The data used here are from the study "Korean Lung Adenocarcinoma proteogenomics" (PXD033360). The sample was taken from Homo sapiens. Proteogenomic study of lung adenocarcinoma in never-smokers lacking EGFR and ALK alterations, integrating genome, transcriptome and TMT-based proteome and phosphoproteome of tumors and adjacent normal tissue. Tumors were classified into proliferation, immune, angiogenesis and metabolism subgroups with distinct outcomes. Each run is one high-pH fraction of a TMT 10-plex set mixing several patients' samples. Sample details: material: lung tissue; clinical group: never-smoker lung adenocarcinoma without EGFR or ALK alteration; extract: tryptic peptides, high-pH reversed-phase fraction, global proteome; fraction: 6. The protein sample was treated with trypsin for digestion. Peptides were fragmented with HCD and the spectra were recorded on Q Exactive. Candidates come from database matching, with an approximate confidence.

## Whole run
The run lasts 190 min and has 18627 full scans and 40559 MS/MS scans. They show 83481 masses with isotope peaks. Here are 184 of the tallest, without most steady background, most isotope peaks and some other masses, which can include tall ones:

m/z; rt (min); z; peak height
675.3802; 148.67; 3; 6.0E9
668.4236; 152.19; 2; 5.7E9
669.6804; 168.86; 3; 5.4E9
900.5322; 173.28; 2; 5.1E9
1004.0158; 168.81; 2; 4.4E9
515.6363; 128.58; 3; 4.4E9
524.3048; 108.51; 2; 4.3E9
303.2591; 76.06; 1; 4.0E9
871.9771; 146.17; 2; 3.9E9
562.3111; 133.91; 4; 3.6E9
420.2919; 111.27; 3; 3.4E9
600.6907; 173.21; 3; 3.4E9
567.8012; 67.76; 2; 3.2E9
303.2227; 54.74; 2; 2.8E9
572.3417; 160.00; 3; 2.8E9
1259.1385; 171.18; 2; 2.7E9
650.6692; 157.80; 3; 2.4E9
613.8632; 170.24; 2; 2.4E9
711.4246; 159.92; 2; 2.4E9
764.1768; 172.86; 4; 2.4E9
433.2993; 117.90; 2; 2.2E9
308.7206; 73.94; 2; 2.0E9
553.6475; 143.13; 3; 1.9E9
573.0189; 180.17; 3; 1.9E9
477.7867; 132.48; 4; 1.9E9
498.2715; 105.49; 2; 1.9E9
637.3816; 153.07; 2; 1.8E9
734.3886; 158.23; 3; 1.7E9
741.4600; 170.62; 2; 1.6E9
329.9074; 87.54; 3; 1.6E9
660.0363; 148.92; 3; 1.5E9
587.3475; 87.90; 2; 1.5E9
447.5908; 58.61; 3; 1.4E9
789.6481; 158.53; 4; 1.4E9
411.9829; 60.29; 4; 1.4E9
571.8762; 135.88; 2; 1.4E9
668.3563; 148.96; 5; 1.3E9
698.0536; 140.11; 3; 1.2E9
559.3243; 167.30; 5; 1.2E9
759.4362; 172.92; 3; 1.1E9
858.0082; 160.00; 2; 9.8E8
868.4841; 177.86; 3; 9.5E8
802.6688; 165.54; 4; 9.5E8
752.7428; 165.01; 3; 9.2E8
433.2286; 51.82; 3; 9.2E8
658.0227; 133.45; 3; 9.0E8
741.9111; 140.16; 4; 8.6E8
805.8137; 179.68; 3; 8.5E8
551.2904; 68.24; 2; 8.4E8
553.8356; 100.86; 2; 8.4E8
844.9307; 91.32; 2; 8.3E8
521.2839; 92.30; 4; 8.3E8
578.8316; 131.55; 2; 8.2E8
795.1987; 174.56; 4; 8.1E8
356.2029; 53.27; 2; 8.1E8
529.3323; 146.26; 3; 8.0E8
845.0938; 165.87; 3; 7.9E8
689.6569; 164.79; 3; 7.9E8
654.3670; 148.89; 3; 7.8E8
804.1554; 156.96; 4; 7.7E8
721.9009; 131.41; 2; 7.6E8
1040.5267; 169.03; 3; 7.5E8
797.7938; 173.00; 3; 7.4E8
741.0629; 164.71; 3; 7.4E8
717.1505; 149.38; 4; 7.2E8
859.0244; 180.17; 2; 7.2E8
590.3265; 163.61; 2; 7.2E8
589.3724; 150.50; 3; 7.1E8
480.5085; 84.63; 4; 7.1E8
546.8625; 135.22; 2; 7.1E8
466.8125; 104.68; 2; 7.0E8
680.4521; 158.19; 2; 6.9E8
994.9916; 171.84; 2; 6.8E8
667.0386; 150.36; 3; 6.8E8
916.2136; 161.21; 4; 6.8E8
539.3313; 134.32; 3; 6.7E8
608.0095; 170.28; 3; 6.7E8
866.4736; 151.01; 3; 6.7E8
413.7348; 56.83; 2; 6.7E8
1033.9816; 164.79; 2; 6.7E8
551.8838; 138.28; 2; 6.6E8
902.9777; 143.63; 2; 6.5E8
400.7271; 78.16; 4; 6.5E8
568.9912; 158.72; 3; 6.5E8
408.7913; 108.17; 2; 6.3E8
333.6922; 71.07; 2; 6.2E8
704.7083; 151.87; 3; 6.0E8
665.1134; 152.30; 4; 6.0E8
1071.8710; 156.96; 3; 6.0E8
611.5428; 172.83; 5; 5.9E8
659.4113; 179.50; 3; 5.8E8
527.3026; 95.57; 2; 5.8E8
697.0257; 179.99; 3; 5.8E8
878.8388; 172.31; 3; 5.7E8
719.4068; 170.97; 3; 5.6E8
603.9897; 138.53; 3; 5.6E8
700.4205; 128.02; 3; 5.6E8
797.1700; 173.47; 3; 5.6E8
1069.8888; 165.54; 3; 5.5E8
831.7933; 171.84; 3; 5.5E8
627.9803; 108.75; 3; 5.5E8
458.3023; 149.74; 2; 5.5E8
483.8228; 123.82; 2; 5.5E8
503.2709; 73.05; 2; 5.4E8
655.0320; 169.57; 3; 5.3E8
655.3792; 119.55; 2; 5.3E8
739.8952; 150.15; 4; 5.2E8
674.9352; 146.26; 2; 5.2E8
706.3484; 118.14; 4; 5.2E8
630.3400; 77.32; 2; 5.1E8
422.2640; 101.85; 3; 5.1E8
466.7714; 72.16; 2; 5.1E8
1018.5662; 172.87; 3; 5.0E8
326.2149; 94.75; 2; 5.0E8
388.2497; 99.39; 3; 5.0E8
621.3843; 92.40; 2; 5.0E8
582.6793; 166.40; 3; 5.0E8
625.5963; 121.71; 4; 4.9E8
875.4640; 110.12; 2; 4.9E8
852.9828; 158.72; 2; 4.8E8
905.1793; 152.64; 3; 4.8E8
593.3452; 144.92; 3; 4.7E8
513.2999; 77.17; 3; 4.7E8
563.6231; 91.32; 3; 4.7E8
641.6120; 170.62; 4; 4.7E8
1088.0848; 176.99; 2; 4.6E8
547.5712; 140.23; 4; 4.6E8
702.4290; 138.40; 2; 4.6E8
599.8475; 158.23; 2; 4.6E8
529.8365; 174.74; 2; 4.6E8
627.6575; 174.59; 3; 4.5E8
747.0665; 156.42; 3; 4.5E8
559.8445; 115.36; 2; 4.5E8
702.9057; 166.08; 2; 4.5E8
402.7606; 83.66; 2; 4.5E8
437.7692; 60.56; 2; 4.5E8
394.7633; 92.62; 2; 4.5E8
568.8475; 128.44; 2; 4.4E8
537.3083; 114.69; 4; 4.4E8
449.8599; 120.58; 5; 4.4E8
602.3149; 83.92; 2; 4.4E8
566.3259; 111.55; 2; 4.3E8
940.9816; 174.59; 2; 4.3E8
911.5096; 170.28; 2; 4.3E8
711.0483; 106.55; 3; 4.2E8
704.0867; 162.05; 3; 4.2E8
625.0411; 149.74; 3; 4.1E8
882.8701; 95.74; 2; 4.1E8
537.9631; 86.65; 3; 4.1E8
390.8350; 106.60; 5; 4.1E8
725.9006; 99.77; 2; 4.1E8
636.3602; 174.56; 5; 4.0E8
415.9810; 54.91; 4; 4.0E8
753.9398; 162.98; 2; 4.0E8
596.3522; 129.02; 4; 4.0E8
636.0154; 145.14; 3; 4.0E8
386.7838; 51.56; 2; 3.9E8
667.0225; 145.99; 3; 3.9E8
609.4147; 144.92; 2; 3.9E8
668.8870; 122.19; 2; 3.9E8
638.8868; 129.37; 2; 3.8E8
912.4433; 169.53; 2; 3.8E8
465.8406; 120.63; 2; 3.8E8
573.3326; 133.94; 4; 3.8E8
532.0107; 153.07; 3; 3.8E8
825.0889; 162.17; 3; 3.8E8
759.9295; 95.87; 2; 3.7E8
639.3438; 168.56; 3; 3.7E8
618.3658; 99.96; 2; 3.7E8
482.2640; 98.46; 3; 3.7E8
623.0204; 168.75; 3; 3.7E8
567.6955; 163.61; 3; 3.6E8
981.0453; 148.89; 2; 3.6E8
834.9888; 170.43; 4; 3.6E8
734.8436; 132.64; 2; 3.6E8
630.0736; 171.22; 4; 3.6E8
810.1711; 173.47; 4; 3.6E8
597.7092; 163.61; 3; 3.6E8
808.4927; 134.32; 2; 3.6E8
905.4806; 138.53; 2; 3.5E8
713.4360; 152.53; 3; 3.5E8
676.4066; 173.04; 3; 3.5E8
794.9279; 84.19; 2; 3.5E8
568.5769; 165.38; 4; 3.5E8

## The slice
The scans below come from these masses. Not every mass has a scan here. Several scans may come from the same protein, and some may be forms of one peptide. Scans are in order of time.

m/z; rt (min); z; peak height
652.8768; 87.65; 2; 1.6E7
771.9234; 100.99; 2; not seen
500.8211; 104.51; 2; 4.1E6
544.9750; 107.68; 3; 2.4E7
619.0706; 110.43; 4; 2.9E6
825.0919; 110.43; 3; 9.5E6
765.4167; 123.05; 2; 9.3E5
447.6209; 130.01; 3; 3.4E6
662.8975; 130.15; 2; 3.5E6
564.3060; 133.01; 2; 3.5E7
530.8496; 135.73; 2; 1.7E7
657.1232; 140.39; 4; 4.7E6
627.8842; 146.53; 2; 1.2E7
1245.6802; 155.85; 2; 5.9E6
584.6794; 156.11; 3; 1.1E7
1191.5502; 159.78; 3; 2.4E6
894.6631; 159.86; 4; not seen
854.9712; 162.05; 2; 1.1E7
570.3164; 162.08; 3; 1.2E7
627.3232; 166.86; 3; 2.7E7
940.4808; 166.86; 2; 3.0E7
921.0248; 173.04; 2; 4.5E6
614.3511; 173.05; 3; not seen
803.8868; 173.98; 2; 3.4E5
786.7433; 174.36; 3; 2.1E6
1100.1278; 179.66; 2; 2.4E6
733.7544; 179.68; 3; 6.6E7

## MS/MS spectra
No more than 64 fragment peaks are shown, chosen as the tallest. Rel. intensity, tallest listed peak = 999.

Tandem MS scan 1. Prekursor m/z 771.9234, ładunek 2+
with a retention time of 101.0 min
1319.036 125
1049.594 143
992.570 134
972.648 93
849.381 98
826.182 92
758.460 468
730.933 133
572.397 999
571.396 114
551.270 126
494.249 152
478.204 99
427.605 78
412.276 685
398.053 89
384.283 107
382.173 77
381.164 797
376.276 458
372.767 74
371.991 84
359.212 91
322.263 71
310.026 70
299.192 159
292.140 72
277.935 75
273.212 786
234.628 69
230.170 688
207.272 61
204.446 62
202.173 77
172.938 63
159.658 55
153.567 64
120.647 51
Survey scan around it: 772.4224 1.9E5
Assignments: no assignments
Candidate: unidentified

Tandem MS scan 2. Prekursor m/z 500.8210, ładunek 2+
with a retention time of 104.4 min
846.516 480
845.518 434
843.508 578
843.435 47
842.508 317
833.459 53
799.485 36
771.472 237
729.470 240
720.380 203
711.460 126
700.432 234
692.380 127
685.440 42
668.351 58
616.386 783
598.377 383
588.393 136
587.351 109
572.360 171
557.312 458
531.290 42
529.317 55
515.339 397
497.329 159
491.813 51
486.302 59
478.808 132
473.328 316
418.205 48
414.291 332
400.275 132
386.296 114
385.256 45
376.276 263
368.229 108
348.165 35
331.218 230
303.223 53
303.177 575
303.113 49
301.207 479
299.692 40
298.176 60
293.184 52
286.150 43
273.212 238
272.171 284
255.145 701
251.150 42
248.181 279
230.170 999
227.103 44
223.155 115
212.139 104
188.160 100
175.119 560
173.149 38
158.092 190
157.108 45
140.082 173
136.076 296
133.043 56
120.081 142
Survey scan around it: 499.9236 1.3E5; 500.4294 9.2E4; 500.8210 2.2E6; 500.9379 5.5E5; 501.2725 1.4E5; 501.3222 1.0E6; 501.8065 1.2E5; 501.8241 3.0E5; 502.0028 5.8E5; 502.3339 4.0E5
Assignments:
y1+ +R	175.119
y2+ +P	272.171
y3+ +L	385.256
y4+ +T	486.302
y5+ +T	587.351
y6+ +I	700.432
b1+ +[TMT6plex]-A	301.207
b2+ +I	414.291
b3+ +T	515.339
b4+ +T	616.386
b5+ +L	729.470
y1-H2O+	157.108
y1-NH3+	158.092
y2-NH3+	255.145
y3-NH3+	368.229
b3-H2O+	497.329
b4-H2O+	598.377
b5-H2O+	711.460
a1+	273.212
a2+	386.296
a4+	588.393
p-H2O++	491.813
intact tag	230.170
Candidate: [TMT6plex]-AITTLPR
Posterior probability: 0.99
Competing matches: none in contention

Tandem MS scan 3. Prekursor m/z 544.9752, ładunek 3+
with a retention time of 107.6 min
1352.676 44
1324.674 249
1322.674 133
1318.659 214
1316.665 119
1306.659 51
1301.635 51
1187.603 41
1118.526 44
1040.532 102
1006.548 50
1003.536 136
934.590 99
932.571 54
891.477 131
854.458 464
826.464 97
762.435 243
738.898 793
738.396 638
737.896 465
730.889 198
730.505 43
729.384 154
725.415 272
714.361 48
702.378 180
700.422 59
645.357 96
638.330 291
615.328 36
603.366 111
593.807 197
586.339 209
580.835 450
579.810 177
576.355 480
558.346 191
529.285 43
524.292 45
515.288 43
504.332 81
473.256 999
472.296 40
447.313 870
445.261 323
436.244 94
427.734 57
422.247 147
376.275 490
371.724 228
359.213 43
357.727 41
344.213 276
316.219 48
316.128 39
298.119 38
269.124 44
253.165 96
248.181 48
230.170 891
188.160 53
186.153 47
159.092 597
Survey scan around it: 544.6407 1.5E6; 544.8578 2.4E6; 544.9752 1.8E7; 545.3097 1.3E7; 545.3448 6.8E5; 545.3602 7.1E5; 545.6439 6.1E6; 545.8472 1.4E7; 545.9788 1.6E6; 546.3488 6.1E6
Assignments:
y1+ +K[TMT6plex]	376.275
y2+ +A	447.313
y3+ +E	576.355
y4+ +W	762.435
y5+ +E	891.477
y6++ +R	524.292
y7++ +I	580.835
y8++ +E	645.357
b1+ +[TMT6plex]-N	344.213
b2+ +E	473.256
b3+ +I	586.339
b4++ +R	371.724
b5++ +E	436.244
b6++ +W	529.285
b7++ +E	593.807
y6-H2O++	515.288
b4-NH3+	725.415
b5-NH3+	854.458
b5-NH3++	427.734
b6-NH3+	1040.532
a1+	316.219
a2+	445.261
a3+	558.346
int EW-H2O	298.119
int EW	316.128
imm(W)	159.092
intact tag	230.170
Candidate: [TMT6plex]-NEIREWEAK[TMT6plex]
Posterior probability: 0.99
Competing matches: none in contention

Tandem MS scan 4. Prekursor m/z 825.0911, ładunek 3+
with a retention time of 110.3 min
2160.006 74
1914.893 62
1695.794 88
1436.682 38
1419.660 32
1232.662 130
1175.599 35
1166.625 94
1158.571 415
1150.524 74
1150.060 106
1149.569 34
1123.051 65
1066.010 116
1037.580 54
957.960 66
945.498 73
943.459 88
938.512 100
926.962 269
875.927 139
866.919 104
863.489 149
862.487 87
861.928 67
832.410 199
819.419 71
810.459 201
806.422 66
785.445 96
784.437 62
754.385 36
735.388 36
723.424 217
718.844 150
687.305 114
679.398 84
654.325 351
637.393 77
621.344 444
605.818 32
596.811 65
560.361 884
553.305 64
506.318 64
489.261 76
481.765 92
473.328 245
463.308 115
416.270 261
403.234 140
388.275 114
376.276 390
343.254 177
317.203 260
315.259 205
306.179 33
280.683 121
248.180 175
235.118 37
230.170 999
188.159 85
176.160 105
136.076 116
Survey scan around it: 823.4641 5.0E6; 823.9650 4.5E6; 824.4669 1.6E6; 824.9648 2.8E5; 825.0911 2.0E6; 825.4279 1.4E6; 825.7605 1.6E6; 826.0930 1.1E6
Assignments:
y1+ +K[TMT6plex]	376.276
y2+ +S	463.308
y3+ +P	560.361
y3++	280.683
y4+ +Y	723.424
y5+ +S	810.459
y6+ +Q	938.512
y7+ +V	1037.580
y8+ +E	1166.625
y15++	926.962
y17++ +YD	1066.010
b1+ +[TMT6plex]-I	343.254
b2+ +Y	506.318
b3+ +D	621.344
b5+ +GG	735.388
b6+ +A	806.422
b7++ +R	481.765
b9++ +TE	596.811
b10++ +D	654.325
b11+ +E	1436.682
b11++	718.844
b13++ +VQ	832.410
b14++ +S	875.927
b7-NH3+	945.498
b9-NH3+	1175.599
b11-NH3+	1419.660
b14-H2O++	866.919
a1+	315.259
p-NH3+++	819.419
imm(Y)	136.076
intact tag	230.170
Candidate: [TMT6plex]-IYDGGARTEDEVQSYPSK[TMT6plex]
Posterior probability: 0.99
Competing matches: none in contention

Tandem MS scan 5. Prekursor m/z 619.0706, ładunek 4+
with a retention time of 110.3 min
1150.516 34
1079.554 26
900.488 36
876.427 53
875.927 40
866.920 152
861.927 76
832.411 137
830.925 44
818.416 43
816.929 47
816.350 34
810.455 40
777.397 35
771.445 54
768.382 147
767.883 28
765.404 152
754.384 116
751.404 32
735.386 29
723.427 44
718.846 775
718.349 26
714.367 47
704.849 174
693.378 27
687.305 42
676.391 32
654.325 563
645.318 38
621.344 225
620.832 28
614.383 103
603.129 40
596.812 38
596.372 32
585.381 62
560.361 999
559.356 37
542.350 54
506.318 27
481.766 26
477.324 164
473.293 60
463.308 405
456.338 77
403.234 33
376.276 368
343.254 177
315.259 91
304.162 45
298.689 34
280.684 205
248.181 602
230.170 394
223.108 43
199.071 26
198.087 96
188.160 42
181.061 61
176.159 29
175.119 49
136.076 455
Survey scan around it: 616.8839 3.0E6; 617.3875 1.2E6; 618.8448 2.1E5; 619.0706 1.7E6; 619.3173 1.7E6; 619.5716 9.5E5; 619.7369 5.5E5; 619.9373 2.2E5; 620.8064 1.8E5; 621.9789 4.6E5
The same neutral mass as scan 4, at another charge and at about the same time. Shared peaks include scan 4's b13++, b14++, y1+, y2+, y3+, y3++, y4+ and y5+.
Assignments:
y1+ +K[TMT6plex]	376.276
y2+ +S	463.308
y3+ +P	560.361
y3++	280.684
y4+ +Y	723.427
y5+ +S	810.455
b1+ +[TMT6plex]-I	343.254
b2+ +Y	506.318
b3+ +D	621.344
b5+ +GG	735.386
b7++ +AR	481.766
b9++ +TE	596.812
b10++ +D	654.325
b11++ +E	718.846
b12++ +V	768.382
b13++ +Q	832.411
b14++ +S	875.927
y3-H2O+	542.350
b10-H2O++	645.318
b14-H2O++	866.920
a1+	315.259
imm(Y)	136.076
intact tag	230.170
b14++ isotope	876.427
Candidate: [TMT6plex]-IYDGGARTEDEVQSYPSK[TMT6plex]
Posterior probability: 0.99
Competing matches: none in contention

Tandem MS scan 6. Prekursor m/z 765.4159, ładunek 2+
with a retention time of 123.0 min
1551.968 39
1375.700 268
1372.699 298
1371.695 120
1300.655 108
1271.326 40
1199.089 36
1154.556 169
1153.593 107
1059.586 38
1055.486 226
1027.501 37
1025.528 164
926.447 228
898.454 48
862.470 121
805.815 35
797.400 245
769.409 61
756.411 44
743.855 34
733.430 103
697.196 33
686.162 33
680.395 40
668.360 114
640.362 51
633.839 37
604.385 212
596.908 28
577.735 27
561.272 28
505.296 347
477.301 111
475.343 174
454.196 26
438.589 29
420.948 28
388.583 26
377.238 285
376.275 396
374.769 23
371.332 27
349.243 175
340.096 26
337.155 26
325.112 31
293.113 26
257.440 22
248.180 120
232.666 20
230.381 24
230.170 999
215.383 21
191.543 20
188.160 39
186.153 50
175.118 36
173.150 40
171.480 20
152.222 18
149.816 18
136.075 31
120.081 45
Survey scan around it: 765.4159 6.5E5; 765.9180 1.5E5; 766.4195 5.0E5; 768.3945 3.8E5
Assignments:
y1+ +K[TMT6plex]	376.275
y2+ +V	475.343
y3+ +E	604.385
y4+ +E	733.430
y5+ +E	862.470
y6+ +Y	1025.528
y7+ +Q	1153.593
b1+ +[TMT6plex]-F	377.238
b2+ +Q	505.296
b3+ +Y	668.360
b4+ +E	797.400
b5+ +E	926.447
b6+ +E	1055.486
b7+ +V	1154.556
a1+	349.243
a2+	477.301
a3+	640.362
a4+	769.409
a5+	898.454
p-H2O++	756.411
int YE	293.113
imm(F)	120.081
imm(Y)	136.075
intact tag	230.170
Candidate: [TMT6plex]-FQYEEEVK[TMT6plex]
Posterior probability: 0.99
Competing matches: none in contention

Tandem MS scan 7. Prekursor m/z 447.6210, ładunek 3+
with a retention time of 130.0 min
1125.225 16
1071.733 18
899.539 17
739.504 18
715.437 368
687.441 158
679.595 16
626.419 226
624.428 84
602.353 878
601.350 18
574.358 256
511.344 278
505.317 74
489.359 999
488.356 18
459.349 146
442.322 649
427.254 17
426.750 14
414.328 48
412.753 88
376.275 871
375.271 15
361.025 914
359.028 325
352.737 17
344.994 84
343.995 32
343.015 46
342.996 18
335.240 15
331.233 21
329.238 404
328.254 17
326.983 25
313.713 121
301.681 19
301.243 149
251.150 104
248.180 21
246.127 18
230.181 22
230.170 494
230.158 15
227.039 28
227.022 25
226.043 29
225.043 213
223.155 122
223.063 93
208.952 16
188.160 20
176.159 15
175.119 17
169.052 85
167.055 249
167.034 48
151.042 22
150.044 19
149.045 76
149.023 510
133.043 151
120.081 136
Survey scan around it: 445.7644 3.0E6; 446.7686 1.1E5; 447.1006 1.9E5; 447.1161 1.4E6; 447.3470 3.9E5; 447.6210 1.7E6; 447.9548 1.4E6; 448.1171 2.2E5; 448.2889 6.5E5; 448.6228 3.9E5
Assignments:
y1+ +K[TMT6plex]	376.275
y2+ +L	489.359
y3+ +H	626.419
y3++	313.713
y4+ +L	739.504
y5+ +C[Carbamidomethyl]	899.539
b1+ +[TMT6plex]-V	329.238
b2+ +L	442.322
b3+ +C[Carbamidomethyl]	602.353
b4+ +L	715.437
b5++ +H	426.750
a1+	301.243
a2+	414.328
a3+	574.358
a4+	687.441
int LH-CO	223.155
int LH	251.150
imm(C(cam))	133.043
intact tag	230.170
Candidate: [TMT6plex]-VLC[Carbamidomethyl]LHLK[TMT6plex]
Posterior probability: 0.99
Competing matches: none in contention

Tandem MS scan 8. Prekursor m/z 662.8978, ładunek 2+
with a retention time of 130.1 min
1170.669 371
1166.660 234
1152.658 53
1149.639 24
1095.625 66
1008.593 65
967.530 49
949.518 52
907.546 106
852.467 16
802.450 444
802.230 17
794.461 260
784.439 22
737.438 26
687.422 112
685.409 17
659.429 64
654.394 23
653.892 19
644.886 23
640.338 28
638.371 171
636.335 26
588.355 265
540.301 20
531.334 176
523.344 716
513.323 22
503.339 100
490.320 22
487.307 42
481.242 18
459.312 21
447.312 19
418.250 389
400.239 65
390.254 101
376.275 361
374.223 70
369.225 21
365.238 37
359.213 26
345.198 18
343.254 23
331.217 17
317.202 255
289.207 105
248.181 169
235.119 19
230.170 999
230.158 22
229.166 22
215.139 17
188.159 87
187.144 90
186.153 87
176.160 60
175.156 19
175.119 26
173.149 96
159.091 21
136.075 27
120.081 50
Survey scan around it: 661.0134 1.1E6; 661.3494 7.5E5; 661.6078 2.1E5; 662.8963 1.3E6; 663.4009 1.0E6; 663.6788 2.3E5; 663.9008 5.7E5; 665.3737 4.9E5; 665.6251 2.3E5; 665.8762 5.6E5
Assignments:
y1+ +K[TMT6plex]	376.275
y2+ +F	523.344
y3+ +D	638.371
y4+ +V	737.438
y4++	369.225
y5+ +G	794.461
y6+ +I	907.546
y7+ +T	1008.593
b1+ +[TMT6plex]-S	317.202
b2+ +T	418.250
b3+ +I	531.334
b4+ +G	588.355
b5+ +V	687.422
b6+ +D	802.450
b7+ +F	949.518
b2-H2O+	400.239
b3-H2O+	513.323
b6-H2O+	784.439
a1+	289.207
a2+	390.254
a3+	503.339
a5+	659.429
p-H2O++	653.892
int TI-CO	187.144
int TI	215.139
imm(F)	120.081
intact tag	230.170
p-H2O++ isotope	654.394
Candidate: [TMT6plex]-STIGVDFK[TMT6plex]
Posterior probability: 0.99
Competing matches: none in contention

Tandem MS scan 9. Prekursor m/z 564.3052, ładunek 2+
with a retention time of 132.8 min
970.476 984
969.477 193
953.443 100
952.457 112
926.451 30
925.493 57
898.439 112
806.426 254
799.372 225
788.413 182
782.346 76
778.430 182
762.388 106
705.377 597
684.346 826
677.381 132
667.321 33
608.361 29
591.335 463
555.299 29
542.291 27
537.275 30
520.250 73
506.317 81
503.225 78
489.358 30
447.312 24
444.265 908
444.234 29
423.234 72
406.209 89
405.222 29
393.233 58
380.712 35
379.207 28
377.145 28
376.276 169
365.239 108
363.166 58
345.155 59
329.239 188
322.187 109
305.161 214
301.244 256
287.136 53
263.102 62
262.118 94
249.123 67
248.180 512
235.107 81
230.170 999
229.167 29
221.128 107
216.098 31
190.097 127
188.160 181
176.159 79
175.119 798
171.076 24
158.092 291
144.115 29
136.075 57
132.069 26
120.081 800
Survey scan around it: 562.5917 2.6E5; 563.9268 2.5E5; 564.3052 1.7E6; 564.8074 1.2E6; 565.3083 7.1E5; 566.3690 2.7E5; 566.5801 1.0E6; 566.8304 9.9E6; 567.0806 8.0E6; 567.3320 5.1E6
Assignments:
y1+ +R	175.119
y2+ +F	322.187
y3+ +T	423.234
y4+ +N	537.275
y5+ +F	684.346
y6+ +D	799.372
b1+ +[TMT6plex]-V	329.239
b2+ +D	444.265
b3+ +F	591.335
b4+ +N	705.377
b5+ +T	806.426
y1-NH3+	158.092
y2-NH3+	305.161
y3-H2O+	405.222
y3-NH3+	406.209
y4-NH3+	520.250
y5-NH3+	667.321
y6-NH3+	782.346
b5-H2O+	788.413
a1+	301.244
a4+	677.381
a5+	778.430
p-H2O++	555.299
int NT	216.098
int TF-CO	221.128
int DF-CO	235.107
int TF	249.123
int FN	262.118
int DF	263.102
int FNT-H2O	345.155
int FNT	363.166
int DFN	377.145
imm(F)	120.081
intact tag	230.170
Candidate: [TMT6plex]-VDFNTFR
Posterior probability: 0.99
Competing matches: none in contention

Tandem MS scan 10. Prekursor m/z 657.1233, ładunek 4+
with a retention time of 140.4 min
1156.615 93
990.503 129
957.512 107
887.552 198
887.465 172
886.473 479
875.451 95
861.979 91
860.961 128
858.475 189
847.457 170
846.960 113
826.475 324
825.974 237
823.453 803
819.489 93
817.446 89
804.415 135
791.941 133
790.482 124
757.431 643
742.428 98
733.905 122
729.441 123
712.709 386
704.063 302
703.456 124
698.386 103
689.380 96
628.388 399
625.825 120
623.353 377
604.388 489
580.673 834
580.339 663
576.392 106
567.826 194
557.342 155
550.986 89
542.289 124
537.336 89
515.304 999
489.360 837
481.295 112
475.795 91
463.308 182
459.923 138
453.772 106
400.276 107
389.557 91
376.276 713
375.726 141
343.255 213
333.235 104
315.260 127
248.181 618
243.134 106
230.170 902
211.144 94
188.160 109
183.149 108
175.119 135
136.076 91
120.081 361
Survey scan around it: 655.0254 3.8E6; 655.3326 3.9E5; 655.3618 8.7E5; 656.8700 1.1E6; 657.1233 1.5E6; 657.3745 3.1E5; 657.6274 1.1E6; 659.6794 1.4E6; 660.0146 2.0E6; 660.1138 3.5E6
Assignments:
y1+ +K[TMT6plex]	376.276
y2+ +L	489.360
y3+ +D	604.388
y4+ +V	703.456
y5+ +S	790.482
y10+++	481.295
y13+++ +APE	580.339
y14+++ +E	623.353
y16+++ +LE	704.063
b1+ +[TMT6plex]-L	343.255
b2+ +G	400.276
b3+ +D	515.304
b4+ +L	628.388
b5+ +E	757.431
b6+ +E	886.473
b7+ +A	957.512
b12+++	542.289
b17+++	712.709
y12-NH3++	825.974
b12-NH3++	804.415
b13-NH3++	860.961
a1+	315.260
a6+	858.475
int LP-CO	183.149
int LP	211.144
int LE	243.134
intact tag	230.170
y13+++ isotope	580.673
y12-NH3++ isotope	826.475
Candidate: [TMT6plex]-LGDLEEAPERERLPSVDLK[TMT6plex] picked at isotope +1
Posterior probability: 0.99
Competing matches: none in contention

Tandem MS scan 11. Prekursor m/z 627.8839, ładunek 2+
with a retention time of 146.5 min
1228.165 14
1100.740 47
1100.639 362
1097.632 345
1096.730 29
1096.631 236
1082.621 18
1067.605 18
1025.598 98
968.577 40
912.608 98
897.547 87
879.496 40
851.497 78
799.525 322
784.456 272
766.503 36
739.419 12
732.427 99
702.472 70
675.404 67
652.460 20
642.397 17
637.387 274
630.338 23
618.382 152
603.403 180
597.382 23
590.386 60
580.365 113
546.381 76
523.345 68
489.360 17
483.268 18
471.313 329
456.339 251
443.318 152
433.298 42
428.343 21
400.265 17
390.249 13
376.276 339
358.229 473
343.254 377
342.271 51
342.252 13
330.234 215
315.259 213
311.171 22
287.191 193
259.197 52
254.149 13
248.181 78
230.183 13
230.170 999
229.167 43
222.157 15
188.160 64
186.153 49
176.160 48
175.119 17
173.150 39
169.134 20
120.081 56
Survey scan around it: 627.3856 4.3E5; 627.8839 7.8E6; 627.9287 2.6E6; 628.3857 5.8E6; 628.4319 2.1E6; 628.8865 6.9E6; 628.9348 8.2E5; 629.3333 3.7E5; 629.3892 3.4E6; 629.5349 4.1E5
Assignments:
y1+ +K[TMT6plex]	376.276
y2+ +F	523.345
y3+ +G	580.365
y4+ +G	637.387
y5+ +F	784.456
y6+ +I	897.547
y7+ +A	968.577
b1+ +[TMT6plex]-G	287.191
b2+ +A	358.229
b3+ +I	471.313
b4+ +F	618.382
b5+ +G	675.404
b6+ +G	732.427
b7+ +F	879.496
a1+	259.197
a2+	330.234
a3+	443.318
a4+	590.386
a7+	851.497
imm(F)	120.081
intact tag	230.170
Candidate: [TMT6plex]-GAIFGGFK[TMT6plex]
Posterior probability: 0.99
Competing matches: none in contention

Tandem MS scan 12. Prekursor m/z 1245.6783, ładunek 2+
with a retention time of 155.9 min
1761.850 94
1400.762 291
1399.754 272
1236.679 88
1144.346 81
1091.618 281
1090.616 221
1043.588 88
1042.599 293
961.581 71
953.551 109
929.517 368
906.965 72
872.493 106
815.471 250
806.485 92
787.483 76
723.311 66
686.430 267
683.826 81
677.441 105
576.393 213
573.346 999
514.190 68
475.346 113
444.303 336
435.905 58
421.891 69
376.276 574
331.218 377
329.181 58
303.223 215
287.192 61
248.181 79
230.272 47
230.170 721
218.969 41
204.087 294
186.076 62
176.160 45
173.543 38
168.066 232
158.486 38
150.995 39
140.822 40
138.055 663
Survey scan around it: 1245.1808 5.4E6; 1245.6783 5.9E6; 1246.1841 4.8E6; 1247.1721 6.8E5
Assignments:
y1+ +K[TMT6plex]	376.276
y2+ +V	475.346
y3+ +T	576.393
y4+ +T	677.441
y5+ +E	806.485
y6+ +F	953.551
y7+ +H	1090.616
b1+ +[TMT6plex]-T	331.218
b2+ +I	444.303
b3+ +E	573.346
b4+ +L	686.430
b5+ +E	815.471
b6+ +G	872.493
b7+ +G	929.517
b8+ +L	1042.599
b11+ +LED	1399.754
b14++ +HFE	906.965
a1+	303.223
a5+	787.483
p-NH3++	1236.679
intact tag	230.170
y7+ isotope	1091.618
b11+ isotope	1400.762
Candidate: [TMT6plex]-TIELEGGLLEDHFETTVK[TMT6plex] picked at isotope +1
Posterior probability: 0.99
Competing matches: none in contention

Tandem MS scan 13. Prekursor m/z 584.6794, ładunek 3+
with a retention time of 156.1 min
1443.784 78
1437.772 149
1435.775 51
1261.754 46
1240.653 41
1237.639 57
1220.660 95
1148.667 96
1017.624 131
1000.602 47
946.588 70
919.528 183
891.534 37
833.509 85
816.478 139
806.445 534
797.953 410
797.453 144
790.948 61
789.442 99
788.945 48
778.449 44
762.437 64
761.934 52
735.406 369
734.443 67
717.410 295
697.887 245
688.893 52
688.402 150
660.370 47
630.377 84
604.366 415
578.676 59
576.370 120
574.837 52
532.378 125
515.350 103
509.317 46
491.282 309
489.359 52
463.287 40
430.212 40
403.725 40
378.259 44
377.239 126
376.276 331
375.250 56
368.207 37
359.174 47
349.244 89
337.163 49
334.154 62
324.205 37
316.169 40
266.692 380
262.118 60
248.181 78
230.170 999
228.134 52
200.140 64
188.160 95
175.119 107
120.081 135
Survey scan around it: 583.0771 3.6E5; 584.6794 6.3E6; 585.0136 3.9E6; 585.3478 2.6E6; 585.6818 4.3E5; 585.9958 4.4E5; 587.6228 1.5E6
Assignments:
y1+ +K[TMT6plex]	376.276
y2+ +R	532.378
y2++	266.692
y3++ +D	324.205
y4+ +S	734.443
y5+ +V	833.509
y6+ +I	946.588
y7+ +A	1017.624
y7++	509.317
y8+ +M	1148.667
y8++	574.837
y9+ +L	1261.754
y10++ +N	688.402
b1+ +[TMT6plex]-F	377.239
b2+ +N	491.282
b3+ +L	604.366
b4+ +M	735.406
b5+ +A	806.445
b6+ +I	919.528
b9+ +VSD	1220.660
y2-NH3+	515.350
y3-NH3+	630.377
y4-NH3+	717.410
y5-NH3+	816.478
a1+	349.244
a2+	463.287
a3+	576.370
a5+	778.449
a6+	891.534
p-H2O+++	578.676
int NL-CO	200.140
int NL	228.134
int LMA	316.169
int NLM	359.174
int NLMA	430.212
imm(F)	120.081
intact tag	230.170
Candidate: [TMT6plex]-FNLMAIVSDRK[TMT6plex]
Posterior probability: 0.99
Competing matches: none in contention

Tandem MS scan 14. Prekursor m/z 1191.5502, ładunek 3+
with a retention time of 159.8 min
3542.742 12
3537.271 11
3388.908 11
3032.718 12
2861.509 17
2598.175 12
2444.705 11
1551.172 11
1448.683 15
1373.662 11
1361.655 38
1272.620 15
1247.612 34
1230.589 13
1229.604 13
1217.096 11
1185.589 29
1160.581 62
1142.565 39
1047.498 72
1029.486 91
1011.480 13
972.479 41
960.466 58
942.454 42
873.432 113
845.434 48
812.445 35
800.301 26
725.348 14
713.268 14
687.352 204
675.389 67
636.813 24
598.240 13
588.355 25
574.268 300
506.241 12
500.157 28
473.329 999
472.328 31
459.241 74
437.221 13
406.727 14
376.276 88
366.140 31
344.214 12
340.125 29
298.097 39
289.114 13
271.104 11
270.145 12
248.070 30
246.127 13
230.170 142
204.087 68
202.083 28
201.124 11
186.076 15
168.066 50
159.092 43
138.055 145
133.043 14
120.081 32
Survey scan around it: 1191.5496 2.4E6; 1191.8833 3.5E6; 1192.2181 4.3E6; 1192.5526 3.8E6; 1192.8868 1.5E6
Assignments:
y1+ +K[TMT6plex]	376.276
y2+ +P	473.329
y3+ +D	588.355
y4+ +S	675.389
y5+ +H	812.445
y5++	406.727
y6+ +C[Carbamidomethyl]	972.479
y9+ +GGV	1185.589
y10+ +S	1272.620
y10++	636.813
y11+ +T	1373.662
b1+ +[TMT6plex]-N	344.214
b2+ +D	459.241
b3+ +D	574.268
b4+ +L	687.352
b5+ +W	873.432
b6+ +S	960.466
b7+ +S	1047.498
b8+ +L	1160.581
b9+ +S	1247.612
b10+ +N	1361.655
b11+ +S	1448.683
b6-H2O+	942.454
b7-H2O+	1029.486
b8-H2O+	1142.565
b9-H2O+	1229.604
b9-NH3+	1230.589
a5+	845.434
int SL	201.124
int SN	202.083
int SC[Carbamidomethyl]	248.070
int SNS-H2O	271.104
int SNS	289.114
int C[Carbamidomethyl]H	298.097
int HSD	340.125
int C[Carbamidomethyl]HSD	500.157
imm(F)	120.081
imm(C(cam))	133.043
imm(W)	159.092
intact tag	230.170
Candidate: [TMT6plex]-NDDLWSSLSNSC[Carbamidomethyl]LESDFTSGGVC[Carbamidomethyl]HSDPK[TMT6plex]
Posterior probability: 0.99
Competing matches: none in contention

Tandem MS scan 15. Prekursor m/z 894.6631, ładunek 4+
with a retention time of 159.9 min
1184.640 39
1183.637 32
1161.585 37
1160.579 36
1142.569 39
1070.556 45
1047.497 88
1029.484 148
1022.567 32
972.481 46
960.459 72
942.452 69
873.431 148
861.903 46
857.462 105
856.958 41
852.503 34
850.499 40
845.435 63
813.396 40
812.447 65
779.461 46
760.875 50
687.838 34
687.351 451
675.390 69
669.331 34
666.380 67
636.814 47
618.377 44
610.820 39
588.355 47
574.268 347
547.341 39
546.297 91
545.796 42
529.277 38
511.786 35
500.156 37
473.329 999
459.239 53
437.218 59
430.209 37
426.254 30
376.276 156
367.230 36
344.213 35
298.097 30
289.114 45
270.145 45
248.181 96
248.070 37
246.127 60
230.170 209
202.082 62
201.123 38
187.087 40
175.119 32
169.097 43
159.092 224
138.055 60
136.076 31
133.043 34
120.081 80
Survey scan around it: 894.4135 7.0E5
Assignments:
y1+ +K[TMT6plex]	376.276
y2+ +P	473.329
y3+ +D	588.355
y4+ +S	675.390
y5+ +H	812.447
y6+ +C[Carbamidomethyl]	972.481
y10++	636.814
y12++ +FT	760.875
y14++ +SD	861.903
b1+ +[TMT6plex]-N	344.213
b2+ +D	459.239
b3+ +D	574.268
b4+ +L	687.351
b5+ +W	873.431
b6+ +S	960.459
b7+ +S	1047.497
b8+ +L	1160.579
b6-H2O+	942.452
b7-H2O+	1029.484
b8-H2O+	1142.569
a5+	845.435
int SL	201.123
int SN	202.082
int SC[Carbamidomethyl]	248.070
int SNS	289.114
int C[Carbamidomethyl]H	298.097
int C[Carbamidomethyl]HSD	500.156
imm(F)	120.081
imm(C(cam))	133.043
imm(W)	159.092
intact tag	230.170
b8+ isotope	1161.585
Candidate: [TMT6plex]-NDDLWSSLSNSC[Carbamidomethyl]LESDFTSGGVC[Carbamidomethyl]HSDPK[TMT6plex] picked at isotope +3
Posterior probability: 0.75
Competing matches: [TMT6plex]-NDDLWSSLSN[Deamidated]SC[Carbamidomethyl]LESDFTSGGVC[Carbamidomethyl]HSDPK[TMT6plex] picked at isotope +2 (prob. 0.25)

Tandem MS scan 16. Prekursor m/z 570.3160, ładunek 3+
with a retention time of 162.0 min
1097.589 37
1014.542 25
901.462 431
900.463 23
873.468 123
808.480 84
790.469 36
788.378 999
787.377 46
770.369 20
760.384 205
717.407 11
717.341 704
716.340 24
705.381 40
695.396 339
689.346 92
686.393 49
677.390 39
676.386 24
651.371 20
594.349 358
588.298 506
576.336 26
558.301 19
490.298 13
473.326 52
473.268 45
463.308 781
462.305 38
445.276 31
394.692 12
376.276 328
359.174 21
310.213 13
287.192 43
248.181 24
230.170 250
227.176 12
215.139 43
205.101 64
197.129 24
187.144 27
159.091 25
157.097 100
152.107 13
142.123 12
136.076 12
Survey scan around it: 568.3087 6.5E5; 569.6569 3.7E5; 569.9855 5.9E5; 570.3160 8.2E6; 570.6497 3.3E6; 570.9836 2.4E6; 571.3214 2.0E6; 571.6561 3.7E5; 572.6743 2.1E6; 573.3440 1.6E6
Assignments:
y1+ +K[TMT6plex]	376.276
y2+ +S	463.308
y3+ +M	594.349
y4+ +T	695.396
y5+ +L	808.480
b1+ +[TMT6plex]-G	287.192
b2+ +W	473.268
b3+ +D	588.298
b4+ +E	717.341
b5+ +A	788.378
b6+ +L	901.462
b7+ +L	1014.542
y3-H2O+	576.336
y4-H2O+	677.390
y5-H2O+	790.469
b5-H2O+	770.369
b8-H2O+	1097.589
a2+	445.276
a4+	689.346
a5+	760.384
a6+	873.468
int LT-CO	187.144
int LT-H2O	197.129
int LT	215.139
int LL	227.176
imm(W)	159.091
intact tag	230.170
Candidate: [TMT6plex]-GWDEALLTMSK[TMT6plex]
Posterior probability: 0.99
Competing matches: none in contention

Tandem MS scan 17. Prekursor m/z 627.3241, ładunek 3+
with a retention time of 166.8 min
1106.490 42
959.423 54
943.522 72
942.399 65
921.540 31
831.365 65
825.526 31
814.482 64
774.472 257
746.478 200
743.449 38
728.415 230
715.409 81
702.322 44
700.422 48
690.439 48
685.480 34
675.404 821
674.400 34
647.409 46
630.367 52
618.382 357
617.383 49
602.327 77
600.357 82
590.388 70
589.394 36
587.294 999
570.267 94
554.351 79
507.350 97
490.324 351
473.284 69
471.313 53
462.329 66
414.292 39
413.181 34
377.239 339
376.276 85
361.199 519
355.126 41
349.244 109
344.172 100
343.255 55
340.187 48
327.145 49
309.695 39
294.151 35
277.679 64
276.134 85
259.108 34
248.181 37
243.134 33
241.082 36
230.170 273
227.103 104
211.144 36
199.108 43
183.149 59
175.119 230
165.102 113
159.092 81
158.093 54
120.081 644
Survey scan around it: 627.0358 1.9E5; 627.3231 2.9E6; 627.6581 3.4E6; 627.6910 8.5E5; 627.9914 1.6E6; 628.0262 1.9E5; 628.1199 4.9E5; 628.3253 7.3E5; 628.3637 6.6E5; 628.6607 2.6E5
Assignments:
y1+ +R	175.119
y2+ +W	361.199
y4+ +PE	587.294
y4++	294.151
y5+ +D	702.322
y6+ +E	831.365
y7+ +Q	959.423
y8+ +F	1106.490
b1+ +[TMT6plex]-F	377.239
b2+ +L	490.324
b3+ +Q	618.382
b4+ +G	675.404
b5+ +V	774.472
b6+ +F	921.540
y1-NH3+	158.093
y2-NH3+	344.172
y4-NH3+	570.267
y7-NH3+	942.399
a1+	349.244
a2+	462.329
a3+	590.388
a4+	647.409
a5+	746.478
int PE-CO	199.108
int PE	227.103
int FQ	276.134
int PEW	413.181
imm(F)	120.081
imm(W)	159.092
intact tag	230.170
Candidate: [TMT6plex]-FLQGVFQEDPEWR
Posterior probability: 0.99
Competing matches: none in contention

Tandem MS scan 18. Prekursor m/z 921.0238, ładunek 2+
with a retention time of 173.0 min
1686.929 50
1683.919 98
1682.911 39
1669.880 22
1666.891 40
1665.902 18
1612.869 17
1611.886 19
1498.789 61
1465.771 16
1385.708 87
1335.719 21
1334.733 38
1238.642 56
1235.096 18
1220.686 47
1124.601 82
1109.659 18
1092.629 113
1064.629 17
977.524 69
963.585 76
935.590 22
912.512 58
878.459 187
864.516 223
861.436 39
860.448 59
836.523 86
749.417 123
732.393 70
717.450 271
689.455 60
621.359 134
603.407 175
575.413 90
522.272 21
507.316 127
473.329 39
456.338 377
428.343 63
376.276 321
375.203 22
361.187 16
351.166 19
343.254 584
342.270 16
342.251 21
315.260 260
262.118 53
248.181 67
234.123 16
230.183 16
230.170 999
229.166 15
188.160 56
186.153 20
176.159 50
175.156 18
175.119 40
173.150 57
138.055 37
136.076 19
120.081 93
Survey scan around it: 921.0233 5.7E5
Assignments:
y1+ +K[TMT6plex]	376.276
y2+ +M	507.316
y3+ +N	621.359
y4+ +Q	749.417
y5+ +E	878.459
y6+ +V	977.524
y7+ +F	1124.601
y8+ +N	1238.642
y9+ +F	1385.708
y10+ +L	1498.789
b1+ +[TMT6plex]-L	343.254
b2+ +L	456.338
b3+ +F	603.407
b4+ +N	717.450
b5+ +F	864.516
b6+ +V	963.585
b7+ +E	1092.629
b8+ +Q	1220.686
b9+ +N	1334.733
b10+ +M	1465.771
y4-NH3+	732.393
y5-H2O+	860.448
y5-NH3+	861.436
a1+	315.260
a2+	428.343
a3+	575.413
a4+	689.455
a5+	836.523
a6+	935.590
a7+	1064.629
p-NH3++	912.512
int FN-CO	234.123
int FN	262.118
int NFV	361.187
int LFN	375.203
int LFNF	522.272
imm(F)	120.081
intact tag	230.170
Candidate: [TMT6plex]-LLFNFVEQNMK[TMT6plex]
Posterior probability: 0.99
Competing matches: none in contention

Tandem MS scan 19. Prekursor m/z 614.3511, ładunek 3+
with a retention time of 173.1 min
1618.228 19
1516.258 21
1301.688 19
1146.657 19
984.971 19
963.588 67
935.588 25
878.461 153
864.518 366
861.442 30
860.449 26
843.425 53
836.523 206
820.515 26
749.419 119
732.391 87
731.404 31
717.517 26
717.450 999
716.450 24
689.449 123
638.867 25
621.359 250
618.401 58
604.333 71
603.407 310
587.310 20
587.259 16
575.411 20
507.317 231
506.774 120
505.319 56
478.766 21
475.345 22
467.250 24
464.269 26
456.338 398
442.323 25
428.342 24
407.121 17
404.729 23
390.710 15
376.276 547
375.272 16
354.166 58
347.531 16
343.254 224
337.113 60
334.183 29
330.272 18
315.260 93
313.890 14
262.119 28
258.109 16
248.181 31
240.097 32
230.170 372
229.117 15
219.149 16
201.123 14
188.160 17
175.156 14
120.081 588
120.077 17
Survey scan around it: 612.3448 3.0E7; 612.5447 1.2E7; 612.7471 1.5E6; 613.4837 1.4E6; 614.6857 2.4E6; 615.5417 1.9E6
Same neutral mass as scan 18, in a different charge state and at about the same time. Shared peaks include scan 18's b4+, b5+, b6+, y1+, y2+, y3+, y4+ and y5+.
Assignments:
y1+ +K[TMT6plex]	376.276
y2+ +M	507.317
y3+ +N	621.359
y4+ +Q	749.419
y5+ +E	878.461
b1+ +[TMT6plex]-L	343.254
b2+ +L	456.338
b3+ +F	603.407
b4+ +N	717.450
b5+ +F	864.518
b6+ +V	963.588
y3-NH3+	604.333
y4-H2O+	731.404
y4-NH3+	732.391
y5-H2O+	860.449
y5-NH3+	861.442
a1+	315.260
a2+	428.342
a3+	575.411
a5+	836.523
a6+	935.588
int VE-CO	201.123
int VE	229.117
int EQ-H2O	240.097
int EQ	258.109
int FN	262.119
imm(F)	120.081
intact tag	230.170
Candidate: [TMT6plex]-LLFNFVEQNMK[TMT6plex]
Posterior probability: 0.99
Competing matches: none in contention

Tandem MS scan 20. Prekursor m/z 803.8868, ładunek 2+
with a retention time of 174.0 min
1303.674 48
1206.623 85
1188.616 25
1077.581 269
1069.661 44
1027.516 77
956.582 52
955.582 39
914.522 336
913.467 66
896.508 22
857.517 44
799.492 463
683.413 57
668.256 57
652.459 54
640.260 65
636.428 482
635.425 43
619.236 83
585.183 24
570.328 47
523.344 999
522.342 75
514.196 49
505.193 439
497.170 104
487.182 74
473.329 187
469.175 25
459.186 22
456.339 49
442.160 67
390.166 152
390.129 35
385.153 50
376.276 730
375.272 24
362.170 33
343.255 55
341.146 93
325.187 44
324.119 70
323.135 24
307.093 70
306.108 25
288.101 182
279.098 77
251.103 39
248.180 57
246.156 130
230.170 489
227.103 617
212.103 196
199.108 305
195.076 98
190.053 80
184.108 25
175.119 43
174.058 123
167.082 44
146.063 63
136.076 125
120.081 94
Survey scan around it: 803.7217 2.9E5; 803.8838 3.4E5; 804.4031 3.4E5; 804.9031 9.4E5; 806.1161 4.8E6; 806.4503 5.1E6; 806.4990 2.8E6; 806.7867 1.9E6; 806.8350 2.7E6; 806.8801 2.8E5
Assignments:
y1+ +K[TMT6plex]	376.276
y2+ +F	523.344
y3+ +L	636.428
y4+ +Y	799.492
y5+ +D	914.522
y6+ +Y	1077.581
y7+ +E	1206.623
y8+ +P	1303.674
b1+ +[Acetyl]-M[Oxidation]	190.053
y5-H2O+	896.508
y7-H2O+	1188.616
int NP-CO	184.108
int PE-CO	199.108
int NP	212.103
int PE	227.103
int YD-CO	251.103
int YD	279.098
int NPE-H2O	323.135
int NPE	341.146
int PEY	390.166
int YDY	442.160
int PEYD	505.193
int PEYDY	668.256
imm(F)	120.081
imm(Y)	136.076
intact tag	230.170
Candidate: [Acetyl]-M[Oxidation]NPEYDYLFK[TMT6plex]
Posterior probability: 0.95
Competing matches: none in contention

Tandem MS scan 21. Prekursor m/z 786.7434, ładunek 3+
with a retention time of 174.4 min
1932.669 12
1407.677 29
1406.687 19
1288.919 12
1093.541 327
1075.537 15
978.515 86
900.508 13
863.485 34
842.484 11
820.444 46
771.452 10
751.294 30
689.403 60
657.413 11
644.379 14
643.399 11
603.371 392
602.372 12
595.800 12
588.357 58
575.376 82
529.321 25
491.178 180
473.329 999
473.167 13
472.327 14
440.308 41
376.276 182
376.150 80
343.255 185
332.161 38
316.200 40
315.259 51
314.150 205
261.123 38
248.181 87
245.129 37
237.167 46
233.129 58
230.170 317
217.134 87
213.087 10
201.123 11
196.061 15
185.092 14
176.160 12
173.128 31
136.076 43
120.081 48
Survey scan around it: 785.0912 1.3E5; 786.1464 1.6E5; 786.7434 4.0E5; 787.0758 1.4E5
Assignments:
y1+ +K[TMT6plex]	376.276
y2+ +P	473.329
y2++	237.167
y3+ +D	588.357
y4+ +T	689.403
y5+ +M	820.444
b1+ +[TMT6plex]-L	343.255
b2+ +P	440.308
b3+ +Y	603.371
b5+ +PY	863.485
b6+ +D	978.515
b7+ +D	1093.541
b7-H2O+	1075.537
b10-H2O+	1406.687
a1+	315.259
a3+	575.376
int SL-CO	173.128
int DP-CO	185.092
int SL	201.123
int DP	213.087
int PF-CO	217.134
int PY-CO	233.129
int PF	245.129
int PY	261.123
int PFS-H2O	314.150
int PFS	332.161
int PYD	376.150
int PYDD	491.178
int PYPYDD	751.294
imm(F)	120.081
imm(Y)	136.076
intact tag	230.170
Candidate: [TMT6plex]-LPYPYDDPFSLMTDPK[TMT6plex] picked at isotope +1
Posterior probability: 0.99
Competing matches: none in contention

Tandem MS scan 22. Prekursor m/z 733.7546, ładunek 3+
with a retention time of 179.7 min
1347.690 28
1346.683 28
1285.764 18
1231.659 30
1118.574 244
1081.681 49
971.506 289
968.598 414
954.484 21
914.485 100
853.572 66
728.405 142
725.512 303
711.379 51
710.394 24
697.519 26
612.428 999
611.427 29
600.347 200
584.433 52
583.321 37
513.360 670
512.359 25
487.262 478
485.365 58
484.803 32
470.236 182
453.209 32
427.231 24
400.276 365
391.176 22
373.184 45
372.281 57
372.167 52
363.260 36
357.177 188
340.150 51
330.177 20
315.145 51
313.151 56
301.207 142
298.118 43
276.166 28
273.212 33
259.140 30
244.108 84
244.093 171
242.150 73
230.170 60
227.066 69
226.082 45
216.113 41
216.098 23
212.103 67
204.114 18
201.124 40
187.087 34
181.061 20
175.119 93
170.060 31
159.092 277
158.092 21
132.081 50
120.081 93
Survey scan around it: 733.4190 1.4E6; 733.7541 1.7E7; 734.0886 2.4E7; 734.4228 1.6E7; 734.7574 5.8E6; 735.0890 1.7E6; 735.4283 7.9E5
Assignments:
y1+ +R	175.119
y2+ +T	276.166
y4+ +PN	487.262
y5+ +L	600.347
y6+ +Q	728.405
y7+ +W	914.485
y8+ +G	971.506
y9+ +F	1118.574
y10+ +I	1231.659
y11+ +D	1346.683
b1+ +[TMT6plex]-A	301.207
b2+ +V	400.276
b3+ +I	513.360
b4+ +V	612.428
b5+ +I	725.512
b6+ +Q	853.572
b7+ +D	968.598
b8+ +I	1081.681
b10+ +FG	1285.764
y1-NH3+	158.092
y2-NH3+	259.140
y3-NH3+	373.184
y4-NH3+	470.236
y5-NH3+	583.321
y6-H2O+	710.394
y6-NH3+	711.379
y8-NH3+	954.484
a1+	273.212
a2+	372.281
a3+	485.365
a4+	584.433
a5+	697.519
int PN	212.103
int NT	216.098
int GW-CO	216.113
int IQ	242.150
int QD	244.093
int GW	244.108
int PNT	313.151
int WQ	315.145
int IQD	357.177
int GWQ	372.167
int FGW	391.176
imm(F)	120.081
imm(W)	159.092
intact tag	230.170
y11+ isotope	1347.690
Candidate: [TMT6plex]-AVIVIQDIFGWQLPNTR
Posterior probability: 0.99
Competing matches: none in contention

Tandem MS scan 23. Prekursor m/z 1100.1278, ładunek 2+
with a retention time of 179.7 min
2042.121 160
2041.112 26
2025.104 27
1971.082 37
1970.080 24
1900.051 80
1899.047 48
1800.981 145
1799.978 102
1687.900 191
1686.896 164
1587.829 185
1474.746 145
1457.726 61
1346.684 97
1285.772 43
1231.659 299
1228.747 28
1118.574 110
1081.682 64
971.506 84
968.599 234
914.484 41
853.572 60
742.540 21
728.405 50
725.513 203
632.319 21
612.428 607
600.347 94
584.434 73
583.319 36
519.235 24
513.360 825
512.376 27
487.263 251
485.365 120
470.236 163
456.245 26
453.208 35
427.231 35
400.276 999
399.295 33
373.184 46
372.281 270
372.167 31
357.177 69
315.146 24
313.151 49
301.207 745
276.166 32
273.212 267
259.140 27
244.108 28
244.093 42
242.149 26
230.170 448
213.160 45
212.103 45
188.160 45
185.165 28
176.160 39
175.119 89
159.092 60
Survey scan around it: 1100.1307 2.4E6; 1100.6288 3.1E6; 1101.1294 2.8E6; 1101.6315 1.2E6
The same neutral mass as scan 22, in a different charge state and at about the same time. Recurring here: that scan's y4+, y5+, y6+, y7+, y8+, y9+, y10+ and y11+.
Assignments:
y1+ +R	175.119
y2+ +T	276.166
y4+ +PN	487.263
y5+ +L	600.347
y6+ +Q	728.405
y7+ +W	914.484
y8+ +G	971.506
y9+ +F	1118.574
y10+ +I	1231.659
y11+ +D	1346.684
y12+ +Q	1474.746
y13+ +I	1587.829
y14+ +V	1686.896
y15+ +I	1799.978
y16+ +V	1899.047
b1+ +[TMT6plex]-A	301.207
b2+ +V	400.276
b3+ +I	513.360
b4+ +V	612.428
b5+ +I	725.513
b6+ +Q	853.572
b7+ +D	968.599
b8+ +I	1081.682
b9+ +F	1228.747
b10+ +G	1285.772
y2-NH3+	259.140
y3-NH3+	373.184
y4-NH3+	470.236
y5-NH3+	583.319
y12-NH3+	1457.726
a1+	273.212
a2+	372.281
a3+	485.365
a4+	584.434
int VI-CO	185.165
int PN	212.103
int VI	213.160
int IQ	242.149
int QD	244.093
int GW	244.108
int PNT	313.151
int WQ	315.146
int IQD	357.177
int GWQ	372.167
int VIQD	456.245
int FGWQ	519.235
imm(W)	159.092
intact tag	230.170
y14+ isotope	1687.900
y15+ isotope	1800.981
y16+ isotope	1900.051
Candidate: [TMT6plex]-AVIVIQDIFGWQLPNTR
Posterior probability: 0.99
Competing matches: none in contention

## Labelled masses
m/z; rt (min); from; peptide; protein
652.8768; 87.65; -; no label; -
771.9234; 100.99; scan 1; no label; -
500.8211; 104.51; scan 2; [TMT6plex]-AITTLPR; CRNKL1
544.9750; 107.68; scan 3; [TMT6plex]-NEIREWEAK[TMT6plex]; SNX2
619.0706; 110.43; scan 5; [TMT6plex]-IYDGGARTEDEVQSYPSK[TMT6plex]; CLDN18
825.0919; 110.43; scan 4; [TMT6plex]-IYDGGARTEDEVQSYPSK[TMT6plex]; CLDN18
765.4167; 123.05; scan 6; [TMT6plex]-FQYEEEVK[TMT6plex]; CRNKL1
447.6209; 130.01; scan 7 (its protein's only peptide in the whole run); [TMT6plex]-VLC[Carbamidomethyl]LHLK[TMT6plex]; USP3 (rests on one peptide)
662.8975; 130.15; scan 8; [TMT6plex]-STIGVDFK[TMT6plex]; RAB1B (or a close relative)
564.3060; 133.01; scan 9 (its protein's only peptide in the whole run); [TMT6plex]-VDFNTFR; GPX2 (rests on one peptide)
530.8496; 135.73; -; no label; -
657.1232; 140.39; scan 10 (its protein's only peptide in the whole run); [TMT6plex]-LGDLEEAPERERLPSVDLK[TMT6plex] picked at isotope +1; SLC20A1 (rests on one peptide)
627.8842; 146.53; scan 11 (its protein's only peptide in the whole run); [TMT6plex]-GAIFGGFK[TMT6plex]; ADH1C (rests on one peptide)
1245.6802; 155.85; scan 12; [TMT6plex]-TIELEGGLLEDHFETTVK[TMT6plex] picked at isotope +1; ERAP2
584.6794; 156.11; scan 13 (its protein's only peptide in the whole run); [TMT6plex]-FNLMAIVSDRK[TMT6plex]; UCHL5 (rests on one peptide)
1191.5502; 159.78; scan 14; [TMT6plex]-NDDLWSSLSNSC[Carbamidomethyl]LESDFTSGGVC[Carbamidomethyl]HSDPK[TMT6plex]; ERAP2
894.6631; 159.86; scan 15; [TMT6plex]-NDDLWSSLSNSC[Carbamidomethyl]LESDFTSGGVC[Carbamidomethyl]HSDPK[TMT6plex] picked at isotope +3 (uncertain); ERAP2
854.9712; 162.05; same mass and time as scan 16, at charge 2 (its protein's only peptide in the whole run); [TMT6plex]-GWDEALLTMSK[TMT6plex]; FKBP3 (rests on one peptide)
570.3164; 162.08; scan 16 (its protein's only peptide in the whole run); [TMT6plex]-GWDEALLTMSK[TMT6plex]; FKBP3 (rests on one peptide)
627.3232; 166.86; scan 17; [TMT6plex]-FLQGVFQEDPEWR; ERAP2
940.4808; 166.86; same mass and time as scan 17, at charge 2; [TMT6plex]-FLQGVFQEDPEWR; ERAP2
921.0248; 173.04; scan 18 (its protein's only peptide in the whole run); [TMT6plex]-LLFNFVEQNMK[TMT6plex]; PARP14 (rests on one peptide)
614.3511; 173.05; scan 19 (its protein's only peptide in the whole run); [TMT6plex]-LLFNFVEQNMK[TMT6plex]; PARP14 (rests on one peptide)
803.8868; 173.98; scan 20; [Acetyl]-M[Oxidation]NPEYDYLFK[TMT6plex]; RAB1B (or a close relative)
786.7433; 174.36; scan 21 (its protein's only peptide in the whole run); [TMT6plex]-LPYPYDDPFSLMTDPK[TMT6plex] picked at isotope +1; GPX2 (rests on one peptide)
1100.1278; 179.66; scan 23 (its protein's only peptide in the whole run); [TMT6plex]-AVIVIQDIFGWQLPNTR; CMBL (rests on one peptide)
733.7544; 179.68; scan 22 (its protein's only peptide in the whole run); [TMT6plex]-AVIVIQDIFGWQLPNTR; CMBL (rests on one peptide)

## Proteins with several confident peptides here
- Scans 2 and 6: 2 peptides of Crooked neck-like protein 1 (CRNKL1, Q9BZJ0). These scans cover residues 302-308 and 478-485 of its 848 residues.
- Scans 8 and 20: 2 peptides of Ras-related protein Rab-1B (RAB1B, Q9H0U4). These scans cover residues 1-10 and 39-46 of its 201 residues. Each could also come from a close relative.
- Scans 9 and 21: 2 peptides of Glutathione peroxidase 2 (GPX2, P18283). These scans cover residues 21-27 and 123-138 of its 190 residues.
- Scans 12, 14, 15 and 17: 3 peptides of Endoplasmic reticulum aminopeptidase 2 (ERAP2, Q6P179). These scans cover residues 241-258, 492-519 and 566-578 of its 960 residues.